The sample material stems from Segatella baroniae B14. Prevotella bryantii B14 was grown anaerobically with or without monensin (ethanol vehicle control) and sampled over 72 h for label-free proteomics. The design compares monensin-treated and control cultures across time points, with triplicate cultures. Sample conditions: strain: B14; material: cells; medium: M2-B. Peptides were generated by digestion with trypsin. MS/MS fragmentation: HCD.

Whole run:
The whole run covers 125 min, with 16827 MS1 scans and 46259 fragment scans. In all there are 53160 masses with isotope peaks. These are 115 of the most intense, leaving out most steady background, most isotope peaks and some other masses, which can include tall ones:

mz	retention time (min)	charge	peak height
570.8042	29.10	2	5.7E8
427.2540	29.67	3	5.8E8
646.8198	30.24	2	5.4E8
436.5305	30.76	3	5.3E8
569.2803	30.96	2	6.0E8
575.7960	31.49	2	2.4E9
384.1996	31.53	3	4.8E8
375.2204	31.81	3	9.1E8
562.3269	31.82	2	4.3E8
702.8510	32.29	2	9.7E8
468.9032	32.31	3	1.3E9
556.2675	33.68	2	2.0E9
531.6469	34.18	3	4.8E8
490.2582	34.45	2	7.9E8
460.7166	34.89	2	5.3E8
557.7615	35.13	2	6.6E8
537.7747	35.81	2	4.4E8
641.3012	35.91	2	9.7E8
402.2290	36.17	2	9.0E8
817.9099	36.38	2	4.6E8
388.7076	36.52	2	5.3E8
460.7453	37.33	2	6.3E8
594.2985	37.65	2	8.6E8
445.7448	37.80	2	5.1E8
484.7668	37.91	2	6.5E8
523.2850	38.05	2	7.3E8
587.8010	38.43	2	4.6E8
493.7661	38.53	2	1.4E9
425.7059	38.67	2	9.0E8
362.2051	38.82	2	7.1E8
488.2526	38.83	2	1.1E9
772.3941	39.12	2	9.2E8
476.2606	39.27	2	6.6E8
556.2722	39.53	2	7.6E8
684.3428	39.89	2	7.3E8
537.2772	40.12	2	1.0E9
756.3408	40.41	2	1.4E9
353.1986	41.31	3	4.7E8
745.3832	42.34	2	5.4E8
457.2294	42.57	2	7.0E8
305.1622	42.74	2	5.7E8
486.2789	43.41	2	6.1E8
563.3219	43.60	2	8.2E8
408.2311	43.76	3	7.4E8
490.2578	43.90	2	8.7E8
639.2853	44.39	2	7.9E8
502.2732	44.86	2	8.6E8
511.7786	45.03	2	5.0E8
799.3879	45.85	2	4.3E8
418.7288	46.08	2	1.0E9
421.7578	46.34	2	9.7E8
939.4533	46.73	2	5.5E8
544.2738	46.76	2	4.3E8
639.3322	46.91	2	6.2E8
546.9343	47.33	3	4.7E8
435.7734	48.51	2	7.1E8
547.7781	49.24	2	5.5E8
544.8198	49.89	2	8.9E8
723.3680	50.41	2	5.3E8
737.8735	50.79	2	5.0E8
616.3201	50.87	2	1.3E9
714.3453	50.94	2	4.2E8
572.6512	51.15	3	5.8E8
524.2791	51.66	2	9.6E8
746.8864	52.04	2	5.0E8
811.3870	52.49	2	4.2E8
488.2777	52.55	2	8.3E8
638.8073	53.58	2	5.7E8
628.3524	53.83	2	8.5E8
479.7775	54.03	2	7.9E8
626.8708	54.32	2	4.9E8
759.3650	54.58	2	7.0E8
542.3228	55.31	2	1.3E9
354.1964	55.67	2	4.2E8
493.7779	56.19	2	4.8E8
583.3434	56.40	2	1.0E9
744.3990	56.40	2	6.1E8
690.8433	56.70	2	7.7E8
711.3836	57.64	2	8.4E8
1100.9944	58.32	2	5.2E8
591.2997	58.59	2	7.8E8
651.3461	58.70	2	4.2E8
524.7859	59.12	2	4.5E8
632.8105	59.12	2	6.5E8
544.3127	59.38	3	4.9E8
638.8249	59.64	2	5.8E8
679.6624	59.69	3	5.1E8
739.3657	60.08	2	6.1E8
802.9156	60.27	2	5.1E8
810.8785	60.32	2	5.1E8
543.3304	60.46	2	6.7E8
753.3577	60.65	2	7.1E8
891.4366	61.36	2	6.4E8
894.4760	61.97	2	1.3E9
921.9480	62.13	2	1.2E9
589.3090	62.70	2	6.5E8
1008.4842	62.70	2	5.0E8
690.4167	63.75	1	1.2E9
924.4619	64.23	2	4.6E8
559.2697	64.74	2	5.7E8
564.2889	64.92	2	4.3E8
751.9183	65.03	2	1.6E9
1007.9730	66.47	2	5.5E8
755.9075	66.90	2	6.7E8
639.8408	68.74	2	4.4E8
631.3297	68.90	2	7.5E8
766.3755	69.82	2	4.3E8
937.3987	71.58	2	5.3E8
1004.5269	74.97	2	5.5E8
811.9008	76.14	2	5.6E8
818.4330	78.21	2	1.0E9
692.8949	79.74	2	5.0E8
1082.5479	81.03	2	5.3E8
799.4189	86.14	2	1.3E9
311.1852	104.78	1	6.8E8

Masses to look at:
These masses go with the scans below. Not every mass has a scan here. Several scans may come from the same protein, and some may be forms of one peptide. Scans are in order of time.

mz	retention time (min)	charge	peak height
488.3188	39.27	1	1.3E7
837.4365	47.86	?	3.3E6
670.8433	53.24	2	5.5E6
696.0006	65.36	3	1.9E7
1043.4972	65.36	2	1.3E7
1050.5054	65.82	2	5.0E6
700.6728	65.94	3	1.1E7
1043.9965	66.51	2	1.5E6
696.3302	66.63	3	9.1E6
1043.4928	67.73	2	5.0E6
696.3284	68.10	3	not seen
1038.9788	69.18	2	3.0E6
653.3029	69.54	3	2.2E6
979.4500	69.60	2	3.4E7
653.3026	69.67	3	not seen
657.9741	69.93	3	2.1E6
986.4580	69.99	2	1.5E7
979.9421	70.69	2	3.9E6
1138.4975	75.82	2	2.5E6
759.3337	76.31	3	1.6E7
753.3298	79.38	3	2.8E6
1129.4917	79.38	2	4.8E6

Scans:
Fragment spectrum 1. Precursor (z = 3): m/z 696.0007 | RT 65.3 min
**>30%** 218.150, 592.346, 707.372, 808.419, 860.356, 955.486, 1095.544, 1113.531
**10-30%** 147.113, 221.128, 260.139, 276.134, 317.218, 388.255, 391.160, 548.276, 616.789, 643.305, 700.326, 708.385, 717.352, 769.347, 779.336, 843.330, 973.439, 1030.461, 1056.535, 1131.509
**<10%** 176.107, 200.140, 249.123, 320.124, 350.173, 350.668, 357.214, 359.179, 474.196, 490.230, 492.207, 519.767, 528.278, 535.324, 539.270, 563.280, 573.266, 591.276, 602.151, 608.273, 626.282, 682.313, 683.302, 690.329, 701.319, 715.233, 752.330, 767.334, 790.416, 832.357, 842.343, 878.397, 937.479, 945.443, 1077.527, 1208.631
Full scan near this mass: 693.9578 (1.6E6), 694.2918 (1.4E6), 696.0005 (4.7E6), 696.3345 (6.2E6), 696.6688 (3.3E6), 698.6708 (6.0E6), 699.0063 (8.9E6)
Peptide candidates:
- KLDNGDGC[Carbamidomethyl]LGTFTDGFAVAK - near certain, 99%
Ions assigned:
147.113	y1
200.140	y2-H2O
218.150	y2
221.128	int(TF-CO)
249.123	int(TF)
276.134	int(GFA)
317.218	y3
320.124	int(DGF)
350.173	int(TFT)
350.668	b7²⁺
357.214	b3
388.255	y4
391.160	int(DGFA)
519.767	y10-H2O²⁺
528.278	b5
535.324	y5
548.276	y11-H2O²⁺
592.346	y6
626.282	b6-NH3
643.305	b6
682.313	b7-H2O
683.302	b7-NH3
700.326	b7
707.372	y7
767.334	b15-H2O²⁺
790.416	y8-H2O
808.419	y8
832.357	a8
842.343	b8-H2O
843.330	b8-NH3
860.356	b8
937.479	y9-H2O
945.443	a9
955.486	y9
973.439	b9
1030.461	b10
1056.535	y10
1095.544	y11-H2O
1131.509	b11
1208.631	y12-H2O

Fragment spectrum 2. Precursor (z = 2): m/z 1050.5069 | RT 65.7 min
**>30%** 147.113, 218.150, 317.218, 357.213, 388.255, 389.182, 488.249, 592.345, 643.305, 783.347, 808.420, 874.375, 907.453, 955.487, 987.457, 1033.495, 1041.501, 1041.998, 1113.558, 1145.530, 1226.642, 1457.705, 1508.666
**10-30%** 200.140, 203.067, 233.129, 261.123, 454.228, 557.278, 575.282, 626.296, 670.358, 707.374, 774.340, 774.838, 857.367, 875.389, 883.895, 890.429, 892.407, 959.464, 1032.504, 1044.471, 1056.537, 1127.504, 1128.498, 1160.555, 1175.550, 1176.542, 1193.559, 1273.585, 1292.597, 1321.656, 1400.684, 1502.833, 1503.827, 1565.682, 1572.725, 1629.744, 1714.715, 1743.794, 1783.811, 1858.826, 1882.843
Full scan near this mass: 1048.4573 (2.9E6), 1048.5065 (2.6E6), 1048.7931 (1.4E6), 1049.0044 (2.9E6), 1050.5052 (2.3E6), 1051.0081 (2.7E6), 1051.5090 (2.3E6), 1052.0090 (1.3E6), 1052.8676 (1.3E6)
Relative to scan 1, the neutral mass is about 14.02 Da heavier. Recurring here: scan 1's y2, y3, y4, y6, y7, y8, y9 and y10. Moved by the same mass: scan 1's b8 to 874.375, b9 to 987.457, b10 to 1044.471, b11 to 1145.530.
Peptide candidates:
- KLDNGDGC[Propionamide]LGTFTDGFAVAK - very likely, 90%
Ions assigned:
147.113	y1
200.140	y2-H2O
218.150	y2
317.218	y3
357.213	b3
388.255	y4
454.228	b4-NH3
557.278	y11²⁺
592.345	y6
643.305	b6
707.374	y7
774.340	b15-H2O²⁺
774.838	b15-NH3²⁺
783.347	b15²⁺
808.420	y8
874.375	b8
883.895	b17-NH3²⁺
892.407	b17²⁺
955.487	y9
959.464	a9
987.457	b9
1041.501	prec-H2O²⁺
1041.998	prec-NH3²⁺
1044.471	b10
1056.537	y10
1113.558	y11
1127.504	b11-H2O
1128.498	b11-NH3
1145.530	b11
1226.642	y12
1292.597	b12
1400.684	y13
1457.705	y14
1508.666	b14
1565.682	b15
1572.725	y15
1629.744	y16
1743.794	y17
1783.811	b17
1858.826	y18
1882.843	b18

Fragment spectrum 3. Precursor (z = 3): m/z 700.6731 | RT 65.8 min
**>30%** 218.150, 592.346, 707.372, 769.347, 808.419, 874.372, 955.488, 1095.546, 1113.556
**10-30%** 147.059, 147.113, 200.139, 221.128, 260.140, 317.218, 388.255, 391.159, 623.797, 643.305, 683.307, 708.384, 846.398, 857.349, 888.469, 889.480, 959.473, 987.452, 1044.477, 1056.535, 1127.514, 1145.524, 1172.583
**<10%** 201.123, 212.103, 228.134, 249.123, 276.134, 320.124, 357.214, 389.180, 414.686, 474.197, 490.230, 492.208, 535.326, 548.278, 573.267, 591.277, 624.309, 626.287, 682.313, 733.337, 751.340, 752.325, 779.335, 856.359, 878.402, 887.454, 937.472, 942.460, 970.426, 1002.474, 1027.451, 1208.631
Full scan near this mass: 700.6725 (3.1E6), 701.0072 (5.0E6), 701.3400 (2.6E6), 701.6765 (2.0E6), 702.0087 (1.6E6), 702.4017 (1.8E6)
The same neutral mass as scan 2, in a different charge state and at about the same time. Recurring here: scan 2's y3, y4, y6, y7, y8, y9, y10 and y11.
Peptide candidates:
- KLDNGDGC[Propionamide]LGTFTDGFAVAK - likely, 75%
- another sequence or form - long shot, 25%
Ions assigned:
147.113	y1
200.139	y2-H2O
201.123	y2-NH3
218.150	y2
221.128	int(TF-CO)
249.123	int(TF)
276.134	int(GFA)
317.218	y3
320.124	int(DGF)
357.214	b3
388.255	y4
391.159	int(DGFA)
535.326	y5
548.278	y11-H2O²⁺
573.267	b11²⁺
592.346	y6
643.305	b6
682.313	b7-H2O
707.372	y7
808.419	y8
856.359	b8-H2O
857.349	b8-NH3
874.372	b8
937.472	y9-H2O
955.488	y9
970.426	b9-NH3
987.452	b9
1027.451	b10-NH3
1044.477	b10
1056.535	y10
1095.546	y11-H2O
1113.556	y11
1127.514	b11-H2O
1145.524	b11
1208.631	y12-H2O

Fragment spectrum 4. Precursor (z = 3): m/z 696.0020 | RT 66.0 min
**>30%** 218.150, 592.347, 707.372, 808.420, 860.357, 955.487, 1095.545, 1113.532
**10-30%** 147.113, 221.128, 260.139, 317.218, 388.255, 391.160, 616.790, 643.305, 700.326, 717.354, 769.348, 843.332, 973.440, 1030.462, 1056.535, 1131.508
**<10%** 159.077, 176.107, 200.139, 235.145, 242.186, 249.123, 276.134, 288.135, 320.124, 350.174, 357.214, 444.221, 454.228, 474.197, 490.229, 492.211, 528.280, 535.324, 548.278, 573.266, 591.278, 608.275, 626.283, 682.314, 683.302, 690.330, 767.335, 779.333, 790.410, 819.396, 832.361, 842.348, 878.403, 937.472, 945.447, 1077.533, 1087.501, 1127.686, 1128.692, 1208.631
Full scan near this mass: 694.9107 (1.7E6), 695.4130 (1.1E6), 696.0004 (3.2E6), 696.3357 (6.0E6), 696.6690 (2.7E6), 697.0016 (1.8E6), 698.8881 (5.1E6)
Same precursor as scan 1. Shared peaks include that scan's y3, y4, y5, y6, y7, y8, y9 and y10.
Peptide candidates:
- KLDNGDGC[Carbamidomethyl]LGTFTDGFAVAK - near certain, 99%
Ions assigned:
147.113	y1
159.077	int(GT)
200.139	y2-H2O
218.150	y2
221.128	int(TF-CO)
242.186	b2
249.123	int(TF)
276.134	int(GFA)
317.218	y3
320.124	int(DGF)
357.214	b3
388.255	y4
391.160	int(DGFA)
454.228	b4-NH3
528.280	b5
535.324	y5
548.278	y11-H2O²⁺
592.347	y6
626.283	b6-NH3
643.305	b6
682.314	b7-H2O
683.302	b7-NH3
700.326	b7
707.372	y7
767.335	b15-H2O²⁺
790.410	y8-H2O
808.420	y8
832.361	a8
842.348	b8-H2O
843.332	b8-NH3
860.357	b8
937.472	y9-H2O
945.447	a9
955.487	y9
973.440	b9
1030.462	b10
1056.535	y10
1095.545	y11-H2O
1131.508	b11
1208.631	y12-H2O

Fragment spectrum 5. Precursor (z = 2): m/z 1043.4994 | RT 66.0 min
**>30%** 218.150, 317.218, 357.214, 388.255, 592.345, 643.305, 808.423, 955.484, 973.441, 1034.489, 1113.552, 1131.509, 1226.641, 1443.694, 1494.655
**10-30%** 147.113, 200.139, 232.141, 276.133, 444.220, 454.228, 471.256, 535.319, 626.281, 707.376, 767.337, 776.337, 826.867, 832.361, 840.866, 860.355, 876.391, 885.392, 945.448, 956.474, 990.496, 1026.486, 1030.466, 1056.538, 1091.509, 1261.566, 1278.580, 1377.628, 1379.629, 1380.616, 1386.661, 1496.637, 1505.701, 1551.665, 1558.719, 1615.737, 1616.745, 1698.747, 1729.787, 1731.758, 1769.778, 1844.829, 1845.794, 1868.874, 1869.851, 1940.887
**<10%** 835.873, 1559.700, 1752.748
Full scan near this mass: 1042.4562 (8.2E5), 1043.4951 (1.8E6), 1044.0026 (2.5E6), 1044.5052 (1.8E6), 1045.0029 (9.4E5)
Same neutral mass as scan 4, at another charge and at about the same time. The peaks in common include that scan's y3, y4, y5, y6, y7, y8, y9 and y10.
Peptide candidates:
- KLDNGDGC[Carbamidomethyl]LGTFTDGFAVAK - near certain, 99%
Ions assigned:
147.113	y1
200.139	y2-H2O
218.150	y2
276.133	int(GFA)
317.218	y3
357.214	b3
388.255	y4
454.228	b4-NH3
471.256	b4
535.319	y5
592.345	y6
626.281	b6-NH3
643.305	b6
707.376	y7
767.337	b15-H2O²⁺
776.337	b15²⁺
808.423	y8
832.361	a8
840.866	b16-H2O²⁺
860.355	b8
876.391	b17-H2O²⁺
885.392	b17²⁺
945.448	a9
955.484	y9
973.441	b9
1030.466	b10
1034.489	prec-H2O²⁺
1056.538	y10
1113.552	y11
1131.509	b11
1226.641	y12
1278.580	b12
1379.629	b13
1386.661	y13
1443.694	y14
1494.655	b14
1551.665	b15
1558.719	y15
1615.737	y16
1616.745	y16+i
1698.747	b16
1729.787	y17
1752.748	b17-NH3
1769.778	b17
1844.829	y18
1940.887	y19-NH3

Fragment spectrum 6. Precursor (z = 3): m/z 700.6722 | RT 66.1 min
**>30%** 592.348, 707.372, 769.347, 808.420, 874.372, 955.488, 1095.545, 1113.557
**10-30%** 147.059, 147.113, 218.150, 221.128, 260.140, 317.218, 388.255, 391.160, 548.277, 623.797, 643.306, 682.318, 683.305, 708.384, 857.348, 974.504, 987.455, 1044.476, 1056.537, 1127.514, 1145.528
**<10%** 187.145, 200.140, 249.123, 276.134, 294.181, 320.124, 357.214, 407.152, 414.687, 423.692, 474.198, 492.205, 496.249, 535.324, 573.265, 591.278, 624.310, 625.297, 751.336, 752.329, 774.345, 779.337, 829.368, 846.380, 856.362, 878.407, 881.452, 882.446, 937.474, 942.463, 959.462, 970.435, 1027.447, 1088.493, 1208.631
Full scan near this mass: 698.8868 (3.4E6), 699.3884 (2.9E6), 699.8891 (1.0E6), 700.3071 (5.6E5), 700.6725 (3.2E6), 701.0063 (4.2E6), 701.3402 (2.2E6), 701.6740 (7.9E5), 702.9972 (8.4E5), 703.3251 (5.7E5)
Same neutral mass as scan 2, at another charge and at about the same time. Recurring here: that scan's y3, y4, y6, y7, y8, y9, y10 and y11.
Peptide candidates:
- KLDNGDGC[Propionamide]LGTFTDGFAVAK - likely, 75%
- another sequence or form - long shot, 25%
Ions assigned:
147.113	y1
200.140	y2-H2O
218.150	y2
221.128	int(TF-CO)
249.123	int(TF)
276.134	int(GFA)
317.218	y3
320.124	int(DGF)
357.214	b3
388.255	y4
391.160	int(DGFA)
535.324	y5
548.277	y11-H2O²⁺
573.265	b11²⁺
592.348	y6
625.297	b6-H2O
643.306	b6
682.318	b7-H2O
683.305	b7-NH3
707.372	y7
774.345	b15-H2O²⁺
808.420	y8
846.380	a8
856.362	b8-H2O
857.348	b8-NH3
874.372	b8
937.474	y9-H2O
955.488	y9
959.462	a9
970.435	b9-NH3
987.455	b9
1027.447	b10-NH3
1044.476	b10
1056.537	y10
1095.545	y11-H2O
1113.557	y11
1127.514	b11-H2O
1145.528	b11
1208.631	y12-H2O

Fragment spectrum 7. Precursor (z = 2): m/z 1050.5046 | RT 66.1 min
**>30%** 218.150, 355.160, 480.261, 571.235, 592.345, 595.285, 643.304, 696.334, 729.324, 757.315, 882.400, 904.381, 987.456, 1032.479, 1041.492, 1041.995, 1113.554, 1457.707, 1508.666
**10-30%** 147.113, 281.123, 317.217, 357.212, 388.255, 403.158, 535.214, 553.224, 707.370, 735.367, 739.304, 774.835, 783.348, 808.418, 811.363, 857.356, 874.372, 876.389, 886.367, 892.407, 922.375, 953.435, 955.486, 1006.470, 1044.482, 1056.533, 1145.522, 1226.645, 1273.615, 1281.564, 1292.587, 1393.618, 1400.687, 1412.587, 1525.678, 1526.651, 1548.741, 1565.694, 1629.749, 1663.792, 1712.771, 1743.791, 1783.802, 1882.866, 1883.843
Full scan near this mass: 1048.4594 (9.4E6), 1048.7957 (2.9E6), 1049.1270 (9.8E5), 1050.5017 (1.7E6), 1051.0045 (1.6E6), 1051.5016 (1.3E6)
The same precursor as scan 2 and at about the same time. Shared peaks include scan 2's y9, y10, y11, y12, y13, y14, y16 and y17.
Peptide candidates:
- KLDNGDGC[Propionamide]LGTFTDGFAVAK - very likely, 90%
Ions assigned:
147.113	y1
218.150	y2
317.217	y3
357.212	b3
388.255	y4
592.345	y6
643.304	b6
707.370	y7
774.835	b15-NH3²⁺
783.348	b15²⁺
808.418	y8
874.372	b8
892.407	b17²⁺
955.486	y9
987.456	b9
1041.492	prec-H2O²⁺
1041.995	prec-NH3²⁺
1044.482	b10
1056.533	y10
1113.554	y11
1145.522	b11
1226.645	y12
1292.587	b12
1400.687	y13
1457.707	y14
1508.666	b14
1565.694	b15
1629.749	y16
1712.771	b16
1743.791	y17
1783.802	b17
1882.866	b18

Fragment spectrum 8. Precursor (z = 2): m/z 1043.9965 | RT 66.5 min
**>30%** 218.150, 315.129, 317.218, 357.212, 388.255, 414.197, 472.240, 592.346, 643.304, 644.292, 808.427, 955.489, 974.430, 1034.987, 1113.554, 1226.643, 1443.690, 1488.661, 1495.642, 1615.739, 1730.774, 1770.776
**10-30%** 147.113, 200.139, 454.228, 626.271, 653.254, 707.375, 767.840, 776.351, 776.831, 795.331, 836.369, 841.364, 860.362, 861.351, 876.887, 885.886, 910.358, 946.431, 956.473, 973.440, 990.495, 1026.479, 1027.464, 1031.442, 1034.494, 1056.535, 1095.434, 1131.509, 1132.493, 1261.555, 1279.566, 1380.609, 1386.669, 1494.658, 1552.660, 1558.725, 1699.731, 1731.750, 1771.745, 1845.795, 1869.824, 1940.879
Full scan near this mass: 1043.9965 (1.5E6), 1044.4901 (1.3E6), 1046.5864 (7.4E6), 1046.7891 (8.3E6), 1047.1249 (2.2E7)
Against scan 5, this peptide measures about 0.99 Da heavier. Recurring here: that scan's y9, y10, y11, y12, y13, y14, y15 and y16. Shifted by that mass: that scan's b4 to 472.240, b6 to 644.292, b8 to 861.351, b9 to 974.430, b10 to 1031.442.
Peptide candidates:
- KLDN[Deamidated]GDGC[Carbamidomethyl]LGTFTDGFAVAK - near certain, 99%
Ions assigned:
147.113	y1
200.139	y2-H2O
218.150	y2
317.218	y3
357.212	b3
388.255	y4
454.228	b4-H2O
472.240	b4
592.346	y6
626.271	b6-H2O
644.292	b6
707.375	y7
767.840	b15-H2O²⁺
776.831	b15²⁺
808.427	y8
841.364	b16-H2O²⁺
861.351	b8
876.887	b17-H2O²⁺
885.886	b17²⁺
946.431	a9
955.489	y9
974.430	b9
1031.442	b10
1034.987	prec-H2O²⁺
1056.535	y10
1113.554	y11
1132.493	b11
1226.643	y12
1261.555	b12-H2O
1279.566	b12
1380.609	b13
1386.669	y13
1443.690	y14
1495.642	b14
1552.660	b15
1558.725	y15
1615.739	y16
1699.731	b16
1730.774	y17
1770.776	b17
1845.795	y18
1869.824	b18
1940.879	b19

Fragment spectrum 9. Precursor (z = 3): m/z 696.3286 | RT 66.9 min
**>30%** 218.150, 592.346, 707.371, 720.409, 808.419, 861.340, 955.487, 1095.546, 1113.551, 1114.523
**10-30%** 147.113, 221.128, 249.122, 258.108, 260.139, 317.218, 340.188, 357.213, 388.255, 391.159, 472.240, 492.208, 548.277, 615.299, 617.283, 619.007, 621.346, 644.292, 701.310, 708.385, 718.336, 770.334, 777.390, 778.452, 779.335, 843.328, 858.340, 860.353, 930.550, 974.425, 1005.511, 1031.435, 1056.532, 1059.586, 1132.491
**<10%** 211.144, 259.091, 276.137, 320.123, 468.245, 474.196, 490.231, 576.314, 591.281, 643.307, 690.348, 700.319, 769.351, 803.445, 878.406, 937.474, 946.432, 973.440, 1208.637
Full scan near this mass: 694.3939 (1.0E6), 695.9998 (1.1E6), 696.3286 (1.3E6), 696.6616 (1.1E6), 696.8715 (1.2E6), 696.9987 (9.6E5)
Same neutral mass as scan 8, in a different charge state and at about the same time. Recurring here: that scan's y3, y4, y6, y7, y8, y9, y10 and y11.
Peptide candidates:
- KLDN[Deamidated]GDGC[Carbamidomethyl]LGTFTDGFAVAK - near certain, 98%
Ions assigned:
147.113	y1
218.150	y2
221.128	int(TF-CO)
249.122	int(TF)
317.218	y3
320.123	int(DGF)
340.188	b3-NH3
357.213	b3
388.255	y4
391.159	int(DGFA)
472.240	b4
548.277	y11-H2O²⁺
592.346	y6
644.292	b6
690.348	y7-NH3
701.310	b7
707.371	y7
808.419	y8
843.328	b8-H2O
861.340	b8
937.474	y9-H2O
946.432	a9
955.487	y9
974.425	b9
1031.435	b10
1056.532	y10
1095.546	y11-H2O
1113.551	y11
1132.491	b11
1208.637	y12-H2O

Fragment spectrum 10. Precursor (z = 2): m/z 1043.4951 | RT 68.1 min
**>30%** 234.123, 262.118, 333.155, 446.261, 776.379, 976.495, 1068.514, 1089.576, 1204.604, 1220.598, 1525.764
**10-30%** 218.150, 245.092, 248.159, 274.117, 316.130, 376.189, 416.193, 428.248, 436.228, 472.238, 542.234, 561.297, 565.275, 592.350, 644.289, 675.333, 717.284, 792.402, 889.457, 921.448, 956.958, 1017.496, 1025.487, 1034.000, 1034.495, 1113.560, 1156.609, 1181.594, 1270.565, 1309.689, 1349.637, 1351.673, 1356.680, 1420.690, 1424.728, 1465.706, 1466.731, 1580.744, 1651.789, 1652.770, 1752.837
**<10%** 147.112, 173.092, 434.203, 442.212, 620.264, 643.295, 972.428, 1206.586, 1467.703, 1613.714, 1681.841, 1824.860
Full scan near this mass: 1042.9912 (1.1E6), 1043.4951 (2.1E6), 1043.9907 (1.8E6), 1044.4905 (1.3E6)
Peptide candidates:
- NFATADNFDISLTNDPTTK as its M+1 isotope - very likely, 90%
Ions assigned:
147.112	y1
173.092	int(AT)
234.123	a2
245.092	b2-NH3
248.159	y2
262.118	b2
316.130	b3-NH3
333.155	b3
376.189	int(FDI)
416.193	b4-H2O
428.248	y4-H2O
434.203	b4
446.261	y4
620.264	b6
675.333	y6
717.284	b7-NH3
776.379	y7
889.457	y8
976.495	y9
1089.576	y10
1204.604	y11
1351.673	y12
1465.706	y13
1580.744	y14
1651.789	y15
1752.837	y16

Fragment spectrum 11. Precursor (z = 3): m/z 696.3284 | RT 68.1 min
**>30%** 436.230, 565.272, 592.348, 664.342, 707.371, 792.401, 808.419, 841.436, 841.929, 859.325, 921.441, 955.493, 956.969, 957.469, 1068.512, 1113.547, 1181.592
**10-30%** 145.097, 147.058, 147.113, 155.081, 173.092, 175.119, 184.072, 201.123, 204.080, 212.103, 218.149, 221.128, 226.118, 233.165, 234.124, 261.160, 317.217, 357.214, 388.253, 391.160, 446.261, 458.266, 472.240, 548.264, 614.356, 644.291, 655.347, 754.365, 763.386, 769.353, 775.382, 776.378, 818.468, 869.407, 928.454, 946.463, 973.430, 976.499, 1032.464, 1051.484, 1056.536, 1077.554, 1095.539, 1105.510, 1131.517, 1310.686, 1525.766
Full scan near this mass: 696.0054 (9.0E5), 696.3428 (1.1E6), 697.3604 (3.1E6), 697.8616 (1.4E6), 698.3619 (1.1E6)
The same precursor as scan 9. Recurring here: that scan's y3, y4, y6, y7, y8, y9, y10 and y11.
Peptide candidates:
- KLDN[Deamidated]GDGC[Carbamidomethyl]LGTFTDGFAVAK - very likely, 95%
Ions assigned:
147.113	y1
201.123	y2-NH3
218.149	y2
317.217	y3
357.214	b3
388.253	y4
391.160	int(DGFA)
472.240	b4
592.348	y6
644.291	b6
707.371	y7
808.419	y8
955.493	y9
1056.536	y10
1095.539	y11-H2O
1113.547	y11

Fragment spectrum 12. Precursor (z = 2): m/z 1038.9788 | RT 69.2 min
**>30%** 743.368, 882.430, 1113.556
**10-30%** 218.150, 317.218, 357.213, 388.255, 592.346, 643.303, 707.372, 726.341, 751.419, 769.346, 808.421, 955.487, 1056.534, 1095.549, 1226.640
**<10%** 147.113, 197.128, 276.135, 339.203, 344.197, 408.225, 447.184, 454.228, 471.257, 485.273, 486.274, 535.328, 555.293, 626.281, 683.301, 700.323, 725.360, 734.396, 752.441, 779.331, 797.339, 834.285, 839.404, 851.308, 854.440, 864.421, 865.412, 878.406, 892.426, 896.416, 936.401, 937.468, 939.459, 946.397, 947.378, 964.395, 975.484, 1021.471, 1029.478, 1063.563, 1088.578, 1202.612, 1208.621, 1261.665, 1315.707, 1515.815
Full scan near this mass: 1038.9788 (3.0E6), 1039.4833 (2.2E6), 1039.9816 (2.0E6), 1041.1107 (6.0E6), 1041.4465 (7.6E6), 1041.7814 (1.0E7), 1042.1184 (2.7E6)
Compared with scan 1, this peptide measures about 9.04 Da lighter. The peaks in common include that scan's y3, y4, y5, y6, y7, y8, y9 and y10. Moved by the same mass: that scan's b9 to 964.395.
Peptide candidates:
- KLDNGDGC[Trioxidation]LGTFTDGFAVAK - very likely, 90%
Ions assigned:
147.113	y1
218.150	y2
276.135	int(GFA)
317.218	y3
339.203	b3-H2O
357.213	b3
388.255	y4
454.228	b4-NH3
471.257	b4
535.328	y5
592.346	y6
626.281	b6-NH3
643.303	b6
683.301	b7-NH3
700.323	b7
707.372	y7
808.421	y8
834.285	b8-NH3
937.468	y9-H2O
946.397	b9-H2O
947.378	b9-NH3
955.487	y9
964.395	b9
1056.534	y10
1095.549	y11-H2O
1113.556	y11
1208.621	y12-H2O
1226.640	y12

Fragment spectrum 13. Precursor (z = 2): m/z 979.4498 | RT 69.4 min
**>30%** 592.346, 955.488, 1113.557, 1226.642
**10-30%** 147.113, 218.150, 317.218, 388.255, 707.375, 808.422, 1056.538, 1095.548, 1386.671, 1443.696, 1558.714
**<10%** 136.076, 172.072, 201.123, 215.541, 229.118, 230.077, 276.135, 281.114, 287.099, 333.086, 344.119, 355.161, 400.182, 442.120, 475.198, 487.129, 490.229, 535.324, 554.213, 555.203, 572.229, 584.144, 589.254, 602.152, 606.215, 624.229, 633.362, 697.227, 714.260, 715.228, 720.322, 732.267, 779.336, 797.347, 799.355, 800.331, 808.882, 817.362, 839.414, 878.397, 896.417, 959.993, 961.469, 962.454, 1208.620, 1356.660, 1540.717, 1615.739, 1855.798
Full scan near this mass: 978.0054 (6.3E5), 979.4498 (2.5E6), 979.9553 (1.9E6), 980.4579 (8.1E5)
Against scan 1, the neutral mass is about 128.10 Da lighter. Shared peaks include that scan's y3, y4, y5, y6, y7, y8, y9 and y10. Moved by the same mass: that scan's b3 to 229.118 (b2 here), b5 to 400.182 (b4 here), b7 to 572.229 (b6 here), b8 to 732.267 (b7 here).
Peptide candidates:
- LDNGDGC[Carbamidomethyl]LGTFTDGFAVAK - near certain, 99%
Ions assigned:
147.113	y1
172.072	int(NG)
201.123	a2
218.150	y2
229.118	b2
230.077	int(DN)
276.135	int(GFA)
287.099	int(DNG)
317.218	y3
333.086	int(DGC[Carbamidomethyl])
344.119	int(NGDG)
388.255	y4
400.182	b4
535.324	y5
555.203	b6-NH3
572.229	b6
592.346	y6
707.375	y7
715.228	b7-NH3
732.267	b7
808.422	y8
955.488	y9
1056.538	y10
1095.548	y11-H2O
1113.557	y11
1208.620	y12-H2O
1226.642	y12
1386.671	y13
1443.696	y14
1540.717	y15-H2O
1558.714	y15
1615.739	y16

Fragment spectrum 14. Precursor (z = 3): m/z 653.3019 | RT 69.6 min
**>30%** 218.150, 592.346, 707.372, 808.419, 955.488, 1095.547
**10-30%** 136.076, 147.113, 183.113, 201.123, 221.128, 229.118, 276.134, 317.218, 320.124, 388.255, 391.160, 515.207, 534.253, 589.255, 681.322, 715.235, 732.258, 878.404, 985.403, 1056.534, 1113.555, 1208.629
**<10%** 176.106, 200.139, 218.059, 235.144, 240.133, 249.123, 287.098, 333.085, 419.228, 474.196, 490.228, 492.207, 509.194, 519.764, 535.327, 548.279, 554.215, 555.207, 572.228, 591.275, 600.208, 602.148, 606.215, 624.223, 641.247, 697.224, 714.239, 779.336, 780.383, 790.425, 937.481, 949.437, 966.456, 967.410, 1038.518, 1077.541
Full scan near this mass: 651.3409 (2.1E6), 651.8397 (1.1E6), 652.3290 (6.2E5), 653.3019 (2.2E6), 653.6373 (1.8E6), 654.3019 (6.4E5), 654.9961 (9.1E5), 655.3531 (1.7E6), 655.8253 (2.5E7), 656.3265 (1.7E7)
Same neutral mass as scan 13, at another charge and at about the same time. The peaks in common include scan 13's y4, y5, y6, y7, y8, y9, y10 and y11.
Peptide candidates:
- LDNGDGC[Carbamidomethyl]LGTFTDGFAVAK - near certain, 99%
Ions assigned:
147.113	y1
200.139	y2-H2O
201.123	a2
218.059	int(GC[Carbamidomethyl])
218.150	y2
221.128	int(TF-CO)
229.118	b2
249.123	int(TF)
276.134	int(GFA)
287.098	int(DNG)
317.218	y3
320.124	int(DGF)
333.085	int(DGC[Carbamidomethyl])
388.255	y4
391.160	int(DGFA)
419.228	int(LGTF)
515.207	b5
519.764	y10-H2O²⁺
535.327	y5
548.279	y11-H2O²⁺
554.215	b6-H2O
555.207	b6-NH3
572.228	b6
592.346	y6
707.372	y7
715.235	b7-NH3
732.258	b7
808.419	y8
937.481	y9-H2O
955.488	y9
985.403	b10-H2O
1038.518	y10-H2O
1056.534	y10
1095.547	y11-H2O
1113.555	y11
1208.629	y12-H2O

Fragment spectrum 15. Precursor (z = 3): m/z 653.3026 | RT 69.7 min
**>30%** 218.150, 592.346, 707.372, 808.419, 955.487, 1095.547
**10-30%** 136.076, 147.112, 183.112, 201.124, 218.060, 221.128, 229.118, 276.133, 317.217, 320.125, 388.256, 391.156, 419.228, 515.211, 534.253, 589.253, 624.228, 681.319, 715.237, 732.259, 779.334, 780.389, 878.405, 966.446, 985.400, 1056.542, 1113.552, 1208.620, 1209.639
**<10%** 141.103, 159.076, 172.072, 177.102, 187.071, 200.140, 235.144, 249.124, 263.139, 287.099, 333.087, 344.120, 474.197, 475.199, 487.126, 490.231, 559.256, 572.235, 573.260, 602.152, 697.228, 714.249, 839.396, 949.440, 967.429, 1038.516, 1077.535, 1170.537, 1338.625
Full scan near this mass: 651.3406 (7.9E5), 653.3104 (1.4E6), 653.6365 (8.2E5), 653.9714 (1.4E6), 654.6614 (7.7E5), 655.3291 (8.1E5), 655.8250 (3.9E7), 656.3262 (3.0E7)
Same neutral mass as scan 13, in a different charge state and at about the same time. Recurring here: scan 13's y3, y4, y6, y7, y8, y9, y10 and y11.
Peptide candidates:
- LDNGDGC[Carbamidomethyl]LGTFTDGFAVAK - near certain, 99%
Ions assigned:
147.112	y1
159.076	int(GT)
172.072	int(NG)
200.140	y2-H2O
201.124	a2
218.060	int(GC[Carbamidomethyl])
218.150	y2
221.128	int(TF-CO)
229.118	b2
249.124	int(TF)
276.133	int(GFA)
287.099	int(DNG)
317.217	y3
320.125	int(DGF)
333.087	int(DGC[Carbamidomethyl])
344.120	int(NGDG)
388.256	y4
419.228	int(LGTF)
515.211	b5
572.235	b6
592.346	y6
707.372	y7
714.249	b7-H2O
715.237	b7-NH3
732.259	b7
808.419	y8
955.487	y9
985.400	b10-H2O
1038.516	y10-H2O
1056.542	y10
1095.547	y11-H2O
1113.552	y11
1208.620	y12-H2O

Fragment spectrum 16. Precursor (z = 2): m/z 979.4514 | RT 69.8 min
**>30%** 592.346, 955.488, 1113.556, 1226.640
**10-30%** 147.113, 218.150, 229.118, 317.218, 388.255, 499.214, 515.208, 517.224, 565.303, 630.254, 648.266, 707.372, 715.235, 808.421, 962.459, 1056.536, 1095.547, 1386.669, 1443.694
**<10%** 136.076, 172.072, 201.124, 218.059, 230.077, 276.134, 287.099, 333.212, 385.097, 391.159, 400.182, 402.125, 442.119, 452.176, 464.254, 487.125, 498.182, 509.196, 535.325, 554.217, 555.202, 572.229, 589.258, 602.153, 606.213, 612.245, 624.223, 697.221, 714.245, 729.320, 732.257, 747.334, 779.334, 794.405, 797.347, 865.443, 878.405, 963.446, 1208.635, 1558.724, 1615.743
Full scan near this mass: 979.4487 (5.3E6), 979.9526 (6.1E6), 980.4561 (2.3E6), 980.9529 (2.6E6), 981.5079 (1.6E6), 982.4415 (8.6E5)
The same neutral mass as scan 15, in a different charge state and at about the same time. Recurring here: scan 15's y3, y4, y6, y7, y8, y9, y10 and y11.
Peptide candidates:
- LDNGDGC[Carbamidomethyl]LGTFTDGFAVAK - near certain, 99%
Ions assigned:
147.113	y1
172.072	int(NG)
201.124	a2
218.059	int(GC[Carbamidomethyl])
218.150	y2
229.118	b2
230.077	int(DN)
276.134	int(GFA)
287.099	int(DNG)
317.218	y3
388.255	y4
391.159	int(DGFA)
400.182	b4
402.125	int(DNGD)
498.182	b5-NH3
515.208	b5
535.325	y5
554.217	b6-H2O
555.202	b6-NH3
572.229	b6
592.346	y6
707.372	y7
714.245	b7-H2O
715.235	b7-NH3
732.257	b7
808.421	y8
955.488	y9
1056.536	y10
1095.547	y11-H2O
1113.556	y11
1208.635	y12-H2O
1226.640	y12
1386.669	y13
1443.694	y14
1558.724	y15
1615.743	y16

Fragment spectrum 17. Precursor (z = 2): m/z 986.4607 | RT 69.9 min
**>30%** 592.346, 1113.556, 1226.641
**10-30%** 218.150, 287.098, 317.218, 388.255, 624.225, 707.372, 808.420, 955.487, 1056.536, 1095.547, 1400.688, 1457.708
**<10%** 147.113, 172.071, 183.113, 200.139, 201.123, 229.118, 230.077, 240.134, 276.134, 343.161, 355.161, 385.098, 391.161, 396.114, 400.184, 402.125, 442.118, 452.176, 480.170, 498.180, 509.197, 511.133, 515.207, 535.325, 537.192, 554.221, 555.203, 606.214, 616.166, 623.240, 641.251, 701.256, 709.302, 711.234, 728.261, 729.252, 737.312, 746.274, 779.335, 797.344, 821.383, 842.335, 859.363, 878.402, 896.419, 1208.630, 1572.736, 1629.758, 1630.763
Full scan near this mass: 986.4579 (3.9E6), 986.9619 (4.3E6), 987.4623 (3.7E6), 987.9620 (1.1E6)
Relative to scan 16, the neutral mass is about 14.02 Da heavier. Recurring here: that scan's y5, y6, y7, y8, y9, y10, y11 and y12. Moved by the same mass: that scan's b7 to 746.274, y13 to 1400.688, y14 to 1457.708, y15 to 1572.736, y16 to 1629.758.
Peptide candidates:
- LDNGDGC[Propionamide]LGTFTDGFAVAK - very likely, 90%
Ions assigned:
147.113	y1
172.071	int(NG)
200.139	y2-H2O
201.123	a2
218.150	y2
229.118	b2
230.077	int(DN)
276.134	int(GFA)
287.098	int(DNG)
317.218	y3
343.161	b3
388.255	y4
391.161	int(DGFA)
400.184	b4
402.125	int(DNGD)
498.180	b5-NH3
515.207	b5
535.325	y5
554.221	b6-H2O
555.203	b6-NH3
592.346	y6
707.372	y7
728.261	b7-H2O
729.252	b7-NH3
746.274	b7
808.420	y8
842.335	b8-NH3
859.363	b8
955.487	y9
1056.536	y10
1095.547	y11-H2O
1113.556	y11
1208.630	y12-H2O
1226.641	y12
1400.688	y13
1457.708	y14
1572.736	y15
1629.758	y16
1630.763	y16+i

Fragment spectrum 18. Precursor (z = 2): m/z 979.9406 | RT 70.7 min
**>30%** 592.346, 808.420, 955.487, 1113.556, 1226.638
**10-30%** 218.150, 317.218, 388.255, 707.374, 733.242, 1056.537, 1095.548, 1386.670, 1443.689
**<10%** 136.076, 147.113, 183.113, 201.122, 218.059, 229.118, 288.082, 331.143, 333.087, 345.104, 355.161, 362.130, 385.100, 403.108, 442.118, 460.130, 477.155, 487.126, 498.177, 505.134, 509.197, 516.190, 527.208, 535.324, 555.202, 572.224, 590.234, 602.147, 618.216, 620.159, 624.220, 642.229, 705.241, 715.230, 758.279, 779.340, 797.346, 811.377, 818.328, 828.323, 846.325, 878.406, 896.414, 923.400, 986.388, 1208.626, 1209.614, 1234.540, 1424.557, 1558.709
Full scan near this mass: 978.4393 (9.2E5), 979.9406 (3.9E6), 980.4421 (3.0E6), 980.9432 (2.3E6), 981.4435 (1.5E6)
Against scan 16, the neutral mass is about 0.98 Da heavier. Recurring here: scan 16's y8, y9, y10, y11, y12, y13, y14 and y15. Shifted by that mass: scan 16's b5 to 516.190, b7 to 733.242.
Peptide candidates:
- LDN[Deamidated]GDGC[Carbamidomethyl]LGTFTDGFAVAK - very likely, 95%
Ions assigned:
147.113	y1
201.122	a2
218.059	int(GC[Carbamidomethyl])
218.150	y2
229.118	b2
288.082	int(DN[Deamidated]G)
317.218	y3
331.143	int(GC[Carbamidomethyl]L)
333.087	int(DGC[Carbamidomethyl])
345.104	int(N[Deamidated]GDG)
388.255	y4
403.108	int(DN[Deamidated]GD)
498.177	b5-H2O
516.190	b5
535.324	y5
555.202	b6-H2O
592.346	y6
707.374	y7
715.230	b7-H2O
733.242	b7
808.420	y8
818.328	a8
828.323	b8-H2O
846.325	b8
923.400	y18²⁺
955.487	y9
986.388	b10-H2O
1056.537	y10
1095.548	y11-H2O
1113.556	y11
1208.626	y12-H2O
1209.614	y12-NH3
1226.638	y12
1386.670	y13
1424.557	b14
1443.689	y14
1558.709	y15

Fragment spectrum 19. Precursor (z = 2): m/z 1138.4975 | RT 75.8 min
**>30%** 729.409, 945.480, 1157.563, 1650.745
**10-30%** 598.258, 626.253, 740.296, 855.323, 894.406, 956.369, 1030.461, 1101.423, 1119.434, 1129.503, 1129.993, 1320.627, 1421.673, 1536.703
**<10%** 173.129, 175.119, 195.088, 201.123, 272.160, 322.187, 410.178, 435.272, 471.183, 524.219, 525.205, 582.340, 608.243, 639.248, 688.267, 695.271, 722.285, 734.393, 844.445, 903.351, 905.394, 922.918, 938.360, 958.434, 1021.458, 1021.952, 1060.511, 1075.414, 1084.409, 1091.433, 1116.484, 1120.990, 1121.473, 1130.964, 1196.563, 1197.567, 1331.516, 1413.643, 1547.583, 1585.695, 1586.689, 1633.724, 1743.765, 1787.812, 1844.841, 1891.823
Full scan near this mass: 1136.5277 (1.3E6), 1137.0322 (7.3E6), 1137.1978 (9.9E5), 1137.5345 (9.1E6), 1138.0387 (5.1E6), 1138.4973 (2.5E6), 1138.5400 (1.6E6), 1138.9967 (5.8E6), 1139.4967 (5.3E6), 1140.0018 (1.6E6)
Peptide candidates:
- TDGSAGHNDTYPDTDFFLFR - near certain, 99%
Ions assigned:
175.119	y1
195.088	int(GH)
322.187	y2
435.272	y3
471.183	b6-H2O
582.340	y4
598.258	a7
608.243	b7-H2O
626.253	b7
722.285	b8-H2O
729.409	y5
740.296	b8
855.323	b9
894.406	y14²⁺
922.918	y15²⁺
938.360	b10-H2O
945.480	y7
956.369	b10
958.434	y16²⁺
1021.458	y18-H2O²⁺
1021.952	y18-NH3²⁺
1030.461	y18²⁺
1060.511	y8
1091.433	a11
1101.423	b11-H2O
1119.434	b11
1129.503	prec-H2O²⁺
1129.993	prec-NH3²⁺
1157.563	y9
1320.627	y10
1331.516	b13
1421.673	y11
1536.703	y12
1547.583	b15
1633.724	y13-NH3
1650.745	y13
1787.812	y14
1844.841	y15

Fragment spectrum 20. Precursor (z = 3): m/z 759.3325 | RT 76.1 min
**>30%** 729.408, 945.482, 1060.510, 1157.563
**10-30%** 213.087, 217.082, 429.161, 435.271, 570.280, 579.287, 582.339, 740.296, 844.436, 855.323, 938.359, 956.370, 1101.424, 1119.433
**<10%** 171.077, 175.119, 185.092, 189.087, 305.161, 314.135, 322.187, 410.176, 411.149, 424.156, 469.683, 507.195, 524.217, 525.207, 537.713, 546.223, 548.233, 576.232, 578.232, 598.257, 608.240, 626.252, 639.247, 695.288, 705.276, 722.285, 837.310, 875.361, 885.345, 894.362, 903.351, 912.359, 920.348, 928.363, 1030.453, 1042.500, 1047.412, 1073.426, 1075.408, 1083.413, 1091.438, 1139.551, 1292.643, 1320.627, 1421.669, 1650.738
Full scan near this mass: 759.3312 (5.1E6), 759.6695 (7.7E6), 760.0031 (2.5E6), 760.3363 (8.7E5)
Same neutral mass as scan 19, at another charge and at about the same time. Shared peaks include that scan's y5, y7, y8, y9, y10, y11, y13 and y18²⁺.
Peptide candidates:
- TDGSAGHNDTYPDTDFFLFR - near certain, 99%
Ions assigned:
175.119	y1
185.092	int(PD-CO)
189.087	a2
213.087	int(PD)
217.082	b2
305.161	y2-NH3
314.135	int(PDT)
322.187	y2
424.156	int(GHND)
429.161	int(PDTD)
435.271	y3
469.683	b10-H2O²⁺
570.280	y9-H2O²⁺
576.232	int(PDTDF)
579.287	y9²⁺
582.339	y4
598.257	a7
608.240	b7-H2O
626.252	b7
722.285	b8-H2O
729.408	y5
740.296	b8
837.310	b9-H2O
844.436	y6
855.323	b9
912.359	b17-H2O²⁺
938.359	b10-H2O
945.482	y7
956.370	b10
1030.453	y18²⁺
1042.500	y8-H2O
1060.510	y8
1091.438	a11
1101.424	b11-H2O
1119.433	b11
1139.551	y9-H2O
1157.563	y9
1320.627	y10
1421.669	y11
1650.738	y13

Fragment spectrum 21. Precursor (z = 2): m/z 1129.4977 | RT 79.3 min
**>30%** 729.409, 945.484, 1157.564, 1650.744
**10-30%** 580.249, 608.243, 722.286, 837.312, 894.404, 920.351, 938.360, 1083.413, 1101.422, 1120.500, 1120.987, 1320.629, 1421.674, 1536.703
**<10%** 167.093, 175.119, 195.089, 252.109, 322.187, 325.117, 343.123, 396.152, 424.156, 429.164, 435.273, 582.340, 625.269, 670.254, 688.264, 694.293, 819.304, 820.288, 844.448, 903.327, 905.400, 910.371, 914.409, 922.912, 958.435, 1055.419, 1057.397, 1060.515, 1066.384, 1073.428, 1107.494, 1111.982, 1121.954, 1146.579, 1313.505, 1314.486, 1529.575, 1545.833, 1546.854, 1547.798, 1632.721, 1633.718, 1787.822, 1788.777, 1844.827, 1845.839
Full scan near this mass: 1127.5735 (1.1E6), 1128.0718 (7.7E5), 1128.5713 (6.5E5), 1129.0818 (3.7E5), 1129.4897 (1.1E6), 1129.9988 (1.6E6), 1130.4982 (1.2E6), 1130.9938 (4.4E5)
Peptide candidates:
- T[Dehydrated]DGSAGHNDTYPDTDFFLFR - toss-up, 40%
- TD[Dehydrated]GSAGHNDTYPDTDFFLFR - long shot, 30%
- TDGS[Dehydrated]AGHNDTYPDTDFFLFR - long shot, 20%
These differ only in where the modification sits.
Ions assigned, assuming the first:
167.093	int(GH-CO)
175.119	y1
195.089	int(GH)
252.109	int(HN)
322.187	y2
325.117	b4-H2O
343.123	b4
396.152	b5-H2O
424.156	int(GHND)
429.164	int(PDTD)
435.273	y3
580.249	a7
582.340	y4
608.243	b7
694.293	a8
722.286	b8
729.409	y5
819.304	b9-H2O
820.288	b9-NH3
837.312	b9
894.404	y14²⁺
910.371	a10
914.409	y15-NH3²⁺
920.351	b10-H2O
922.912	y15²⁺
938.360	b10
945.484	y7
958.435	y16²⁺
1060.515	y8
1073.428	a11
1083.413	b11-H2O
1101.422	b11
1120.987	prec-NH3²⁺
1157.564	y9
1313.505	b13
1320.629	y10
1421.674	y11
1529.575	b15
1536.703	y12
1632.721	y13-H2O
1633.718	y13-NH3
1650.744	y13
1844.827	y15
1845.839	y15+i

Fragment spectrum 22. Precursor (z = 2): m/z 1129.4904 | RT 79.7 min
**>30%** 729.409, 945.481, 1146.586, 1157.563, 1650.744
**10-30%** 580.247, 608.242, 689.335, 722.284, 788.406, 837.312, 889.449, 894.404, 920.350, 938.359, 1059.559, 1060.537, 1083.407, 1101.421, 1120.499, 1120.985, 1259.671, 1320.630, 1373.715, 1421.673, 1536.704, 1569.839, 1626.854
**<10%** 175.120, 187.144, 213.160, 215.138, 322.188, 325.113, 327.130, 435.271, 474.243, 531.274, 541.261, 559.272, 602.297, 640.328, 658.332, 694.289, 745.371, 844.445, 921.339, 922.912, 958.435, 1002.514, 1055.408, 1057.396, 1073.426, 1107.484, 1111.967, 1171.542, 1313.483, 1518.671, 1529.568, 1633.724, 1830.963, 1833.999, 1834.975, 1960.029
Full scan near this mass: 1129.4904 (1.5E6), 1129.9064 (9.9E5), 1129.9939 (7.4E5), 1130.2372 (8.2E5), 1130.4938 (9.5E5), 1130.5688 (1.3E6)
Peptide candidates:
- T[Dehydrated]DGSAGHNDTYPDTDFFLFR - toss-up, 40%
- TD[Dehydrated]GSAGHNDTYPDTDFFLFR - long shot, 30%
- TDGS[Dehydrated]AGHNDTYPDTDFFLFR - long shot, 20%
These differ only in where the modification sits.
Ions assigned, assuming the first:
175.120	y1
322.188	y2
325.113	b4-H2O
435.271	y3
580.247	a7
608.242	b7
694.289	a8
722.284	b8
729.409	y5
837.312	b9
894.404	y14²⁺
920.350	b10-H2O
921.339	b10-NH3
922.912	y15²⁺
938.359	b10
945.481	y7
958.435	y16²⁺
1073.426	a11
1083.407	b11-H2O
1101.421	b11
1120.985	prec-NH3²⁺
1157.563	y9
1320.630	y10
1421.673	y11
1529.568	b15
1536.704	y12
1633.724	y13-NH3
1650.744	y13

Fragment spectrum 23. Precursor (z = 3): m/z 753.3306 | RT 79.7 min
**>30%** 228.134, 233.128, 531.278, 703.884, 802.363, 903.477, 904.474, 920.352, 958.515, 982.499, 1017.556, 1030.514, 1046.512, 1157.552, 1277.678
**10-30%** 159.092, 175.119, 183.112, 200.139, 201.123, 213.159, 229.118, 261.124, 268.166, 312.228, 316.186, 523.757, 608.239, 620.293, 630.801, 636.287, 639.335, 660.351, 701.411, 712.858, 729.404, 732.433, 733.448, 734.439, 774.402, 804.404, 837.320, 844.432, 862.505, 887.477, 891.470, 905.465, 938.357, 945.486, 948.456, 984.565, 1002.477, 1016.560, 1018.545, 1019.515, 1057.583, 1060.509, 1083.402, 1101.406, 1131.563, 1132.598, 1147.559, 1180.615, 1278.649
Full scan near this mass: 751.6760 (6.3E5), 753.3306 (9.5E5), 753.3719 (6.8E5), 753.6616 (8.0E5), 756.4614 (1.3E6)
Peptide candidates:
- T[Dehydrated]DGSAGHNDTYPDTDFFLFR - long shot, 15%
- TD[Dehydrated]GSAGHNDTYPDTDFFLFR - long shot, 10%
- TDGS[Dehydrated]AGHNDTYPDTDFFLFR - long shot, 5%
- TDGSAGHND[Dehydrated]TYPDTDFFLFR - long shot, 5%
- another sequence or form - likely, 65%
These differ only in where the modification sits.
Ions assigned, assuming the first:
175.119	y1
608.239	b7
729.404	y5
837.320	b9
844.432	y6
920.352	b10-H2O
938.357	b10
945.486	y7
1060.509	y8
1083.402	b11-H2O
1101.406	b11
1157.552	y9

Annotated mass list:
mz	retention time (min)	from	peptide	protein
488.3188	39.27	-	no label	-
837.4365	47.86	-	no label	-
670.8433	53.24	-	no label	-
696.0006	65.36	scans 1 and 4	KLDNGDGC[Carbamidomethyl]LGTFTDGFAVAK	Outer membrane protein (D8DXY2)
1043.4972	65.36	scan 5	KLDNGDGC[Carbamidomethyl]LGTFTDGFAVAK	Outer membrane protein (D8DXY2)
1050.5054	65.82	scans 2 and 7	KLDNGDGC[Propionamide]LGTFTDGFAVAK	Outer membrane protein (D8DXY2)
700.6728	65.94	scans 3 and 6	KLDNGDGC[Propionamide]LGTFTDGFAVAK (uncertain)	Outer membrane protein (D8DXY2), if the peptide is right
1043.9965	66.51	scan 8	KLDN[Deamidated]GDGC[Carbamidomethyl]LGTFTDGFAVAK	Outer membrane protein (D8DXY2)
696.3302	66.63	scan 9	KLDN[Deamidated]GDGC[Carbamidomethyl]LGTFTDGFAVAK	Outer membrane protein (D8DXY2)
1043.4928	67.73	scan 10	NFATADNFDISLTNDPTTK as its M+1 isotope	TonB-dependent receptor, plug (D8DVB1)
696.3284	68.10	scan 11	KLDN[Deamidated]GDGC[Carbamidomethyl]LGTFTDGFAVAK	Outer membrane protein (D8DXY2)
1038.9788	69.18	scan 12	KLDNGDGC[Trioxidation]LGTFTDGFAVAK	Outer membrane protein (D8DXY2)
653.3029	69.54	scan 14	LDNGDGC[Carbamidomethyl]LGTFTDGFAVAK	Outer membrane protein (D8DXY2)
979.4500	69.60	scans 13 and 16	LDNGDGC[Carbamidomethyl]LGTFTDGFAVAK	Outer membrane protein (D8DXY2)
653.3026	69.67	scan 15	LDNGDGC[Carbamidomethyl]LGTFTDGFAVAK	Outer membrane protein (D8DXY2)
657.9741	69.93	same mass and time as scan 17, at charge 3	LDNGDGC[Propionamide]LGTFTDGFAVAK	Outer membrane protein (D8DXY2)
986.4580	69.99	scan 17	LDNGDGC[Propionamide]LGTFTDGFAVAK	Outer membrane protein (D8DXY2)
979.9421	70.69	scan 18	LDN[Deamidated]GDGC[Carbamidomethyl]LGTFTDGFAVAK	Outer membrane protein (D8DXY2)
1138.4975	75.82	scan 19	TDGSAGHNDTYPDTDFFLFR	Outer membrane protein (D8DXY2)
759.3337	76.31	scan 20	TDGSAGHNDTYPDTDFFLFR	Outer membrane protein (D8DXY2)
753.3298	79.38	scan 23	T[Dehydrated]DGSAGHNDTYPDTDFFLFR (only a guess)	Outer membrane protein (D8DXY2), if the peptide is right
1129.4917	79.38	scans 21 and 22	T[Dehydrated]DGSAGHNDTYPDTDFFLFR (site uncertain)	Outer membrane protein (D8DXY2)

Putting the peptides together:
- Scans 1, 2, 4, 5, 7, 8, 9, 11, 12, 13, 14, 15, 16, 17, 18, 19, 20, 21 and 22: 3 peptides of Outer membrane protein (PBR_0331, D8DXY2, Segatella baroniae). These scans cover residues 377-396 and 402-421 of its 537 residues. Scans 3, 6 and 23 may belong here too.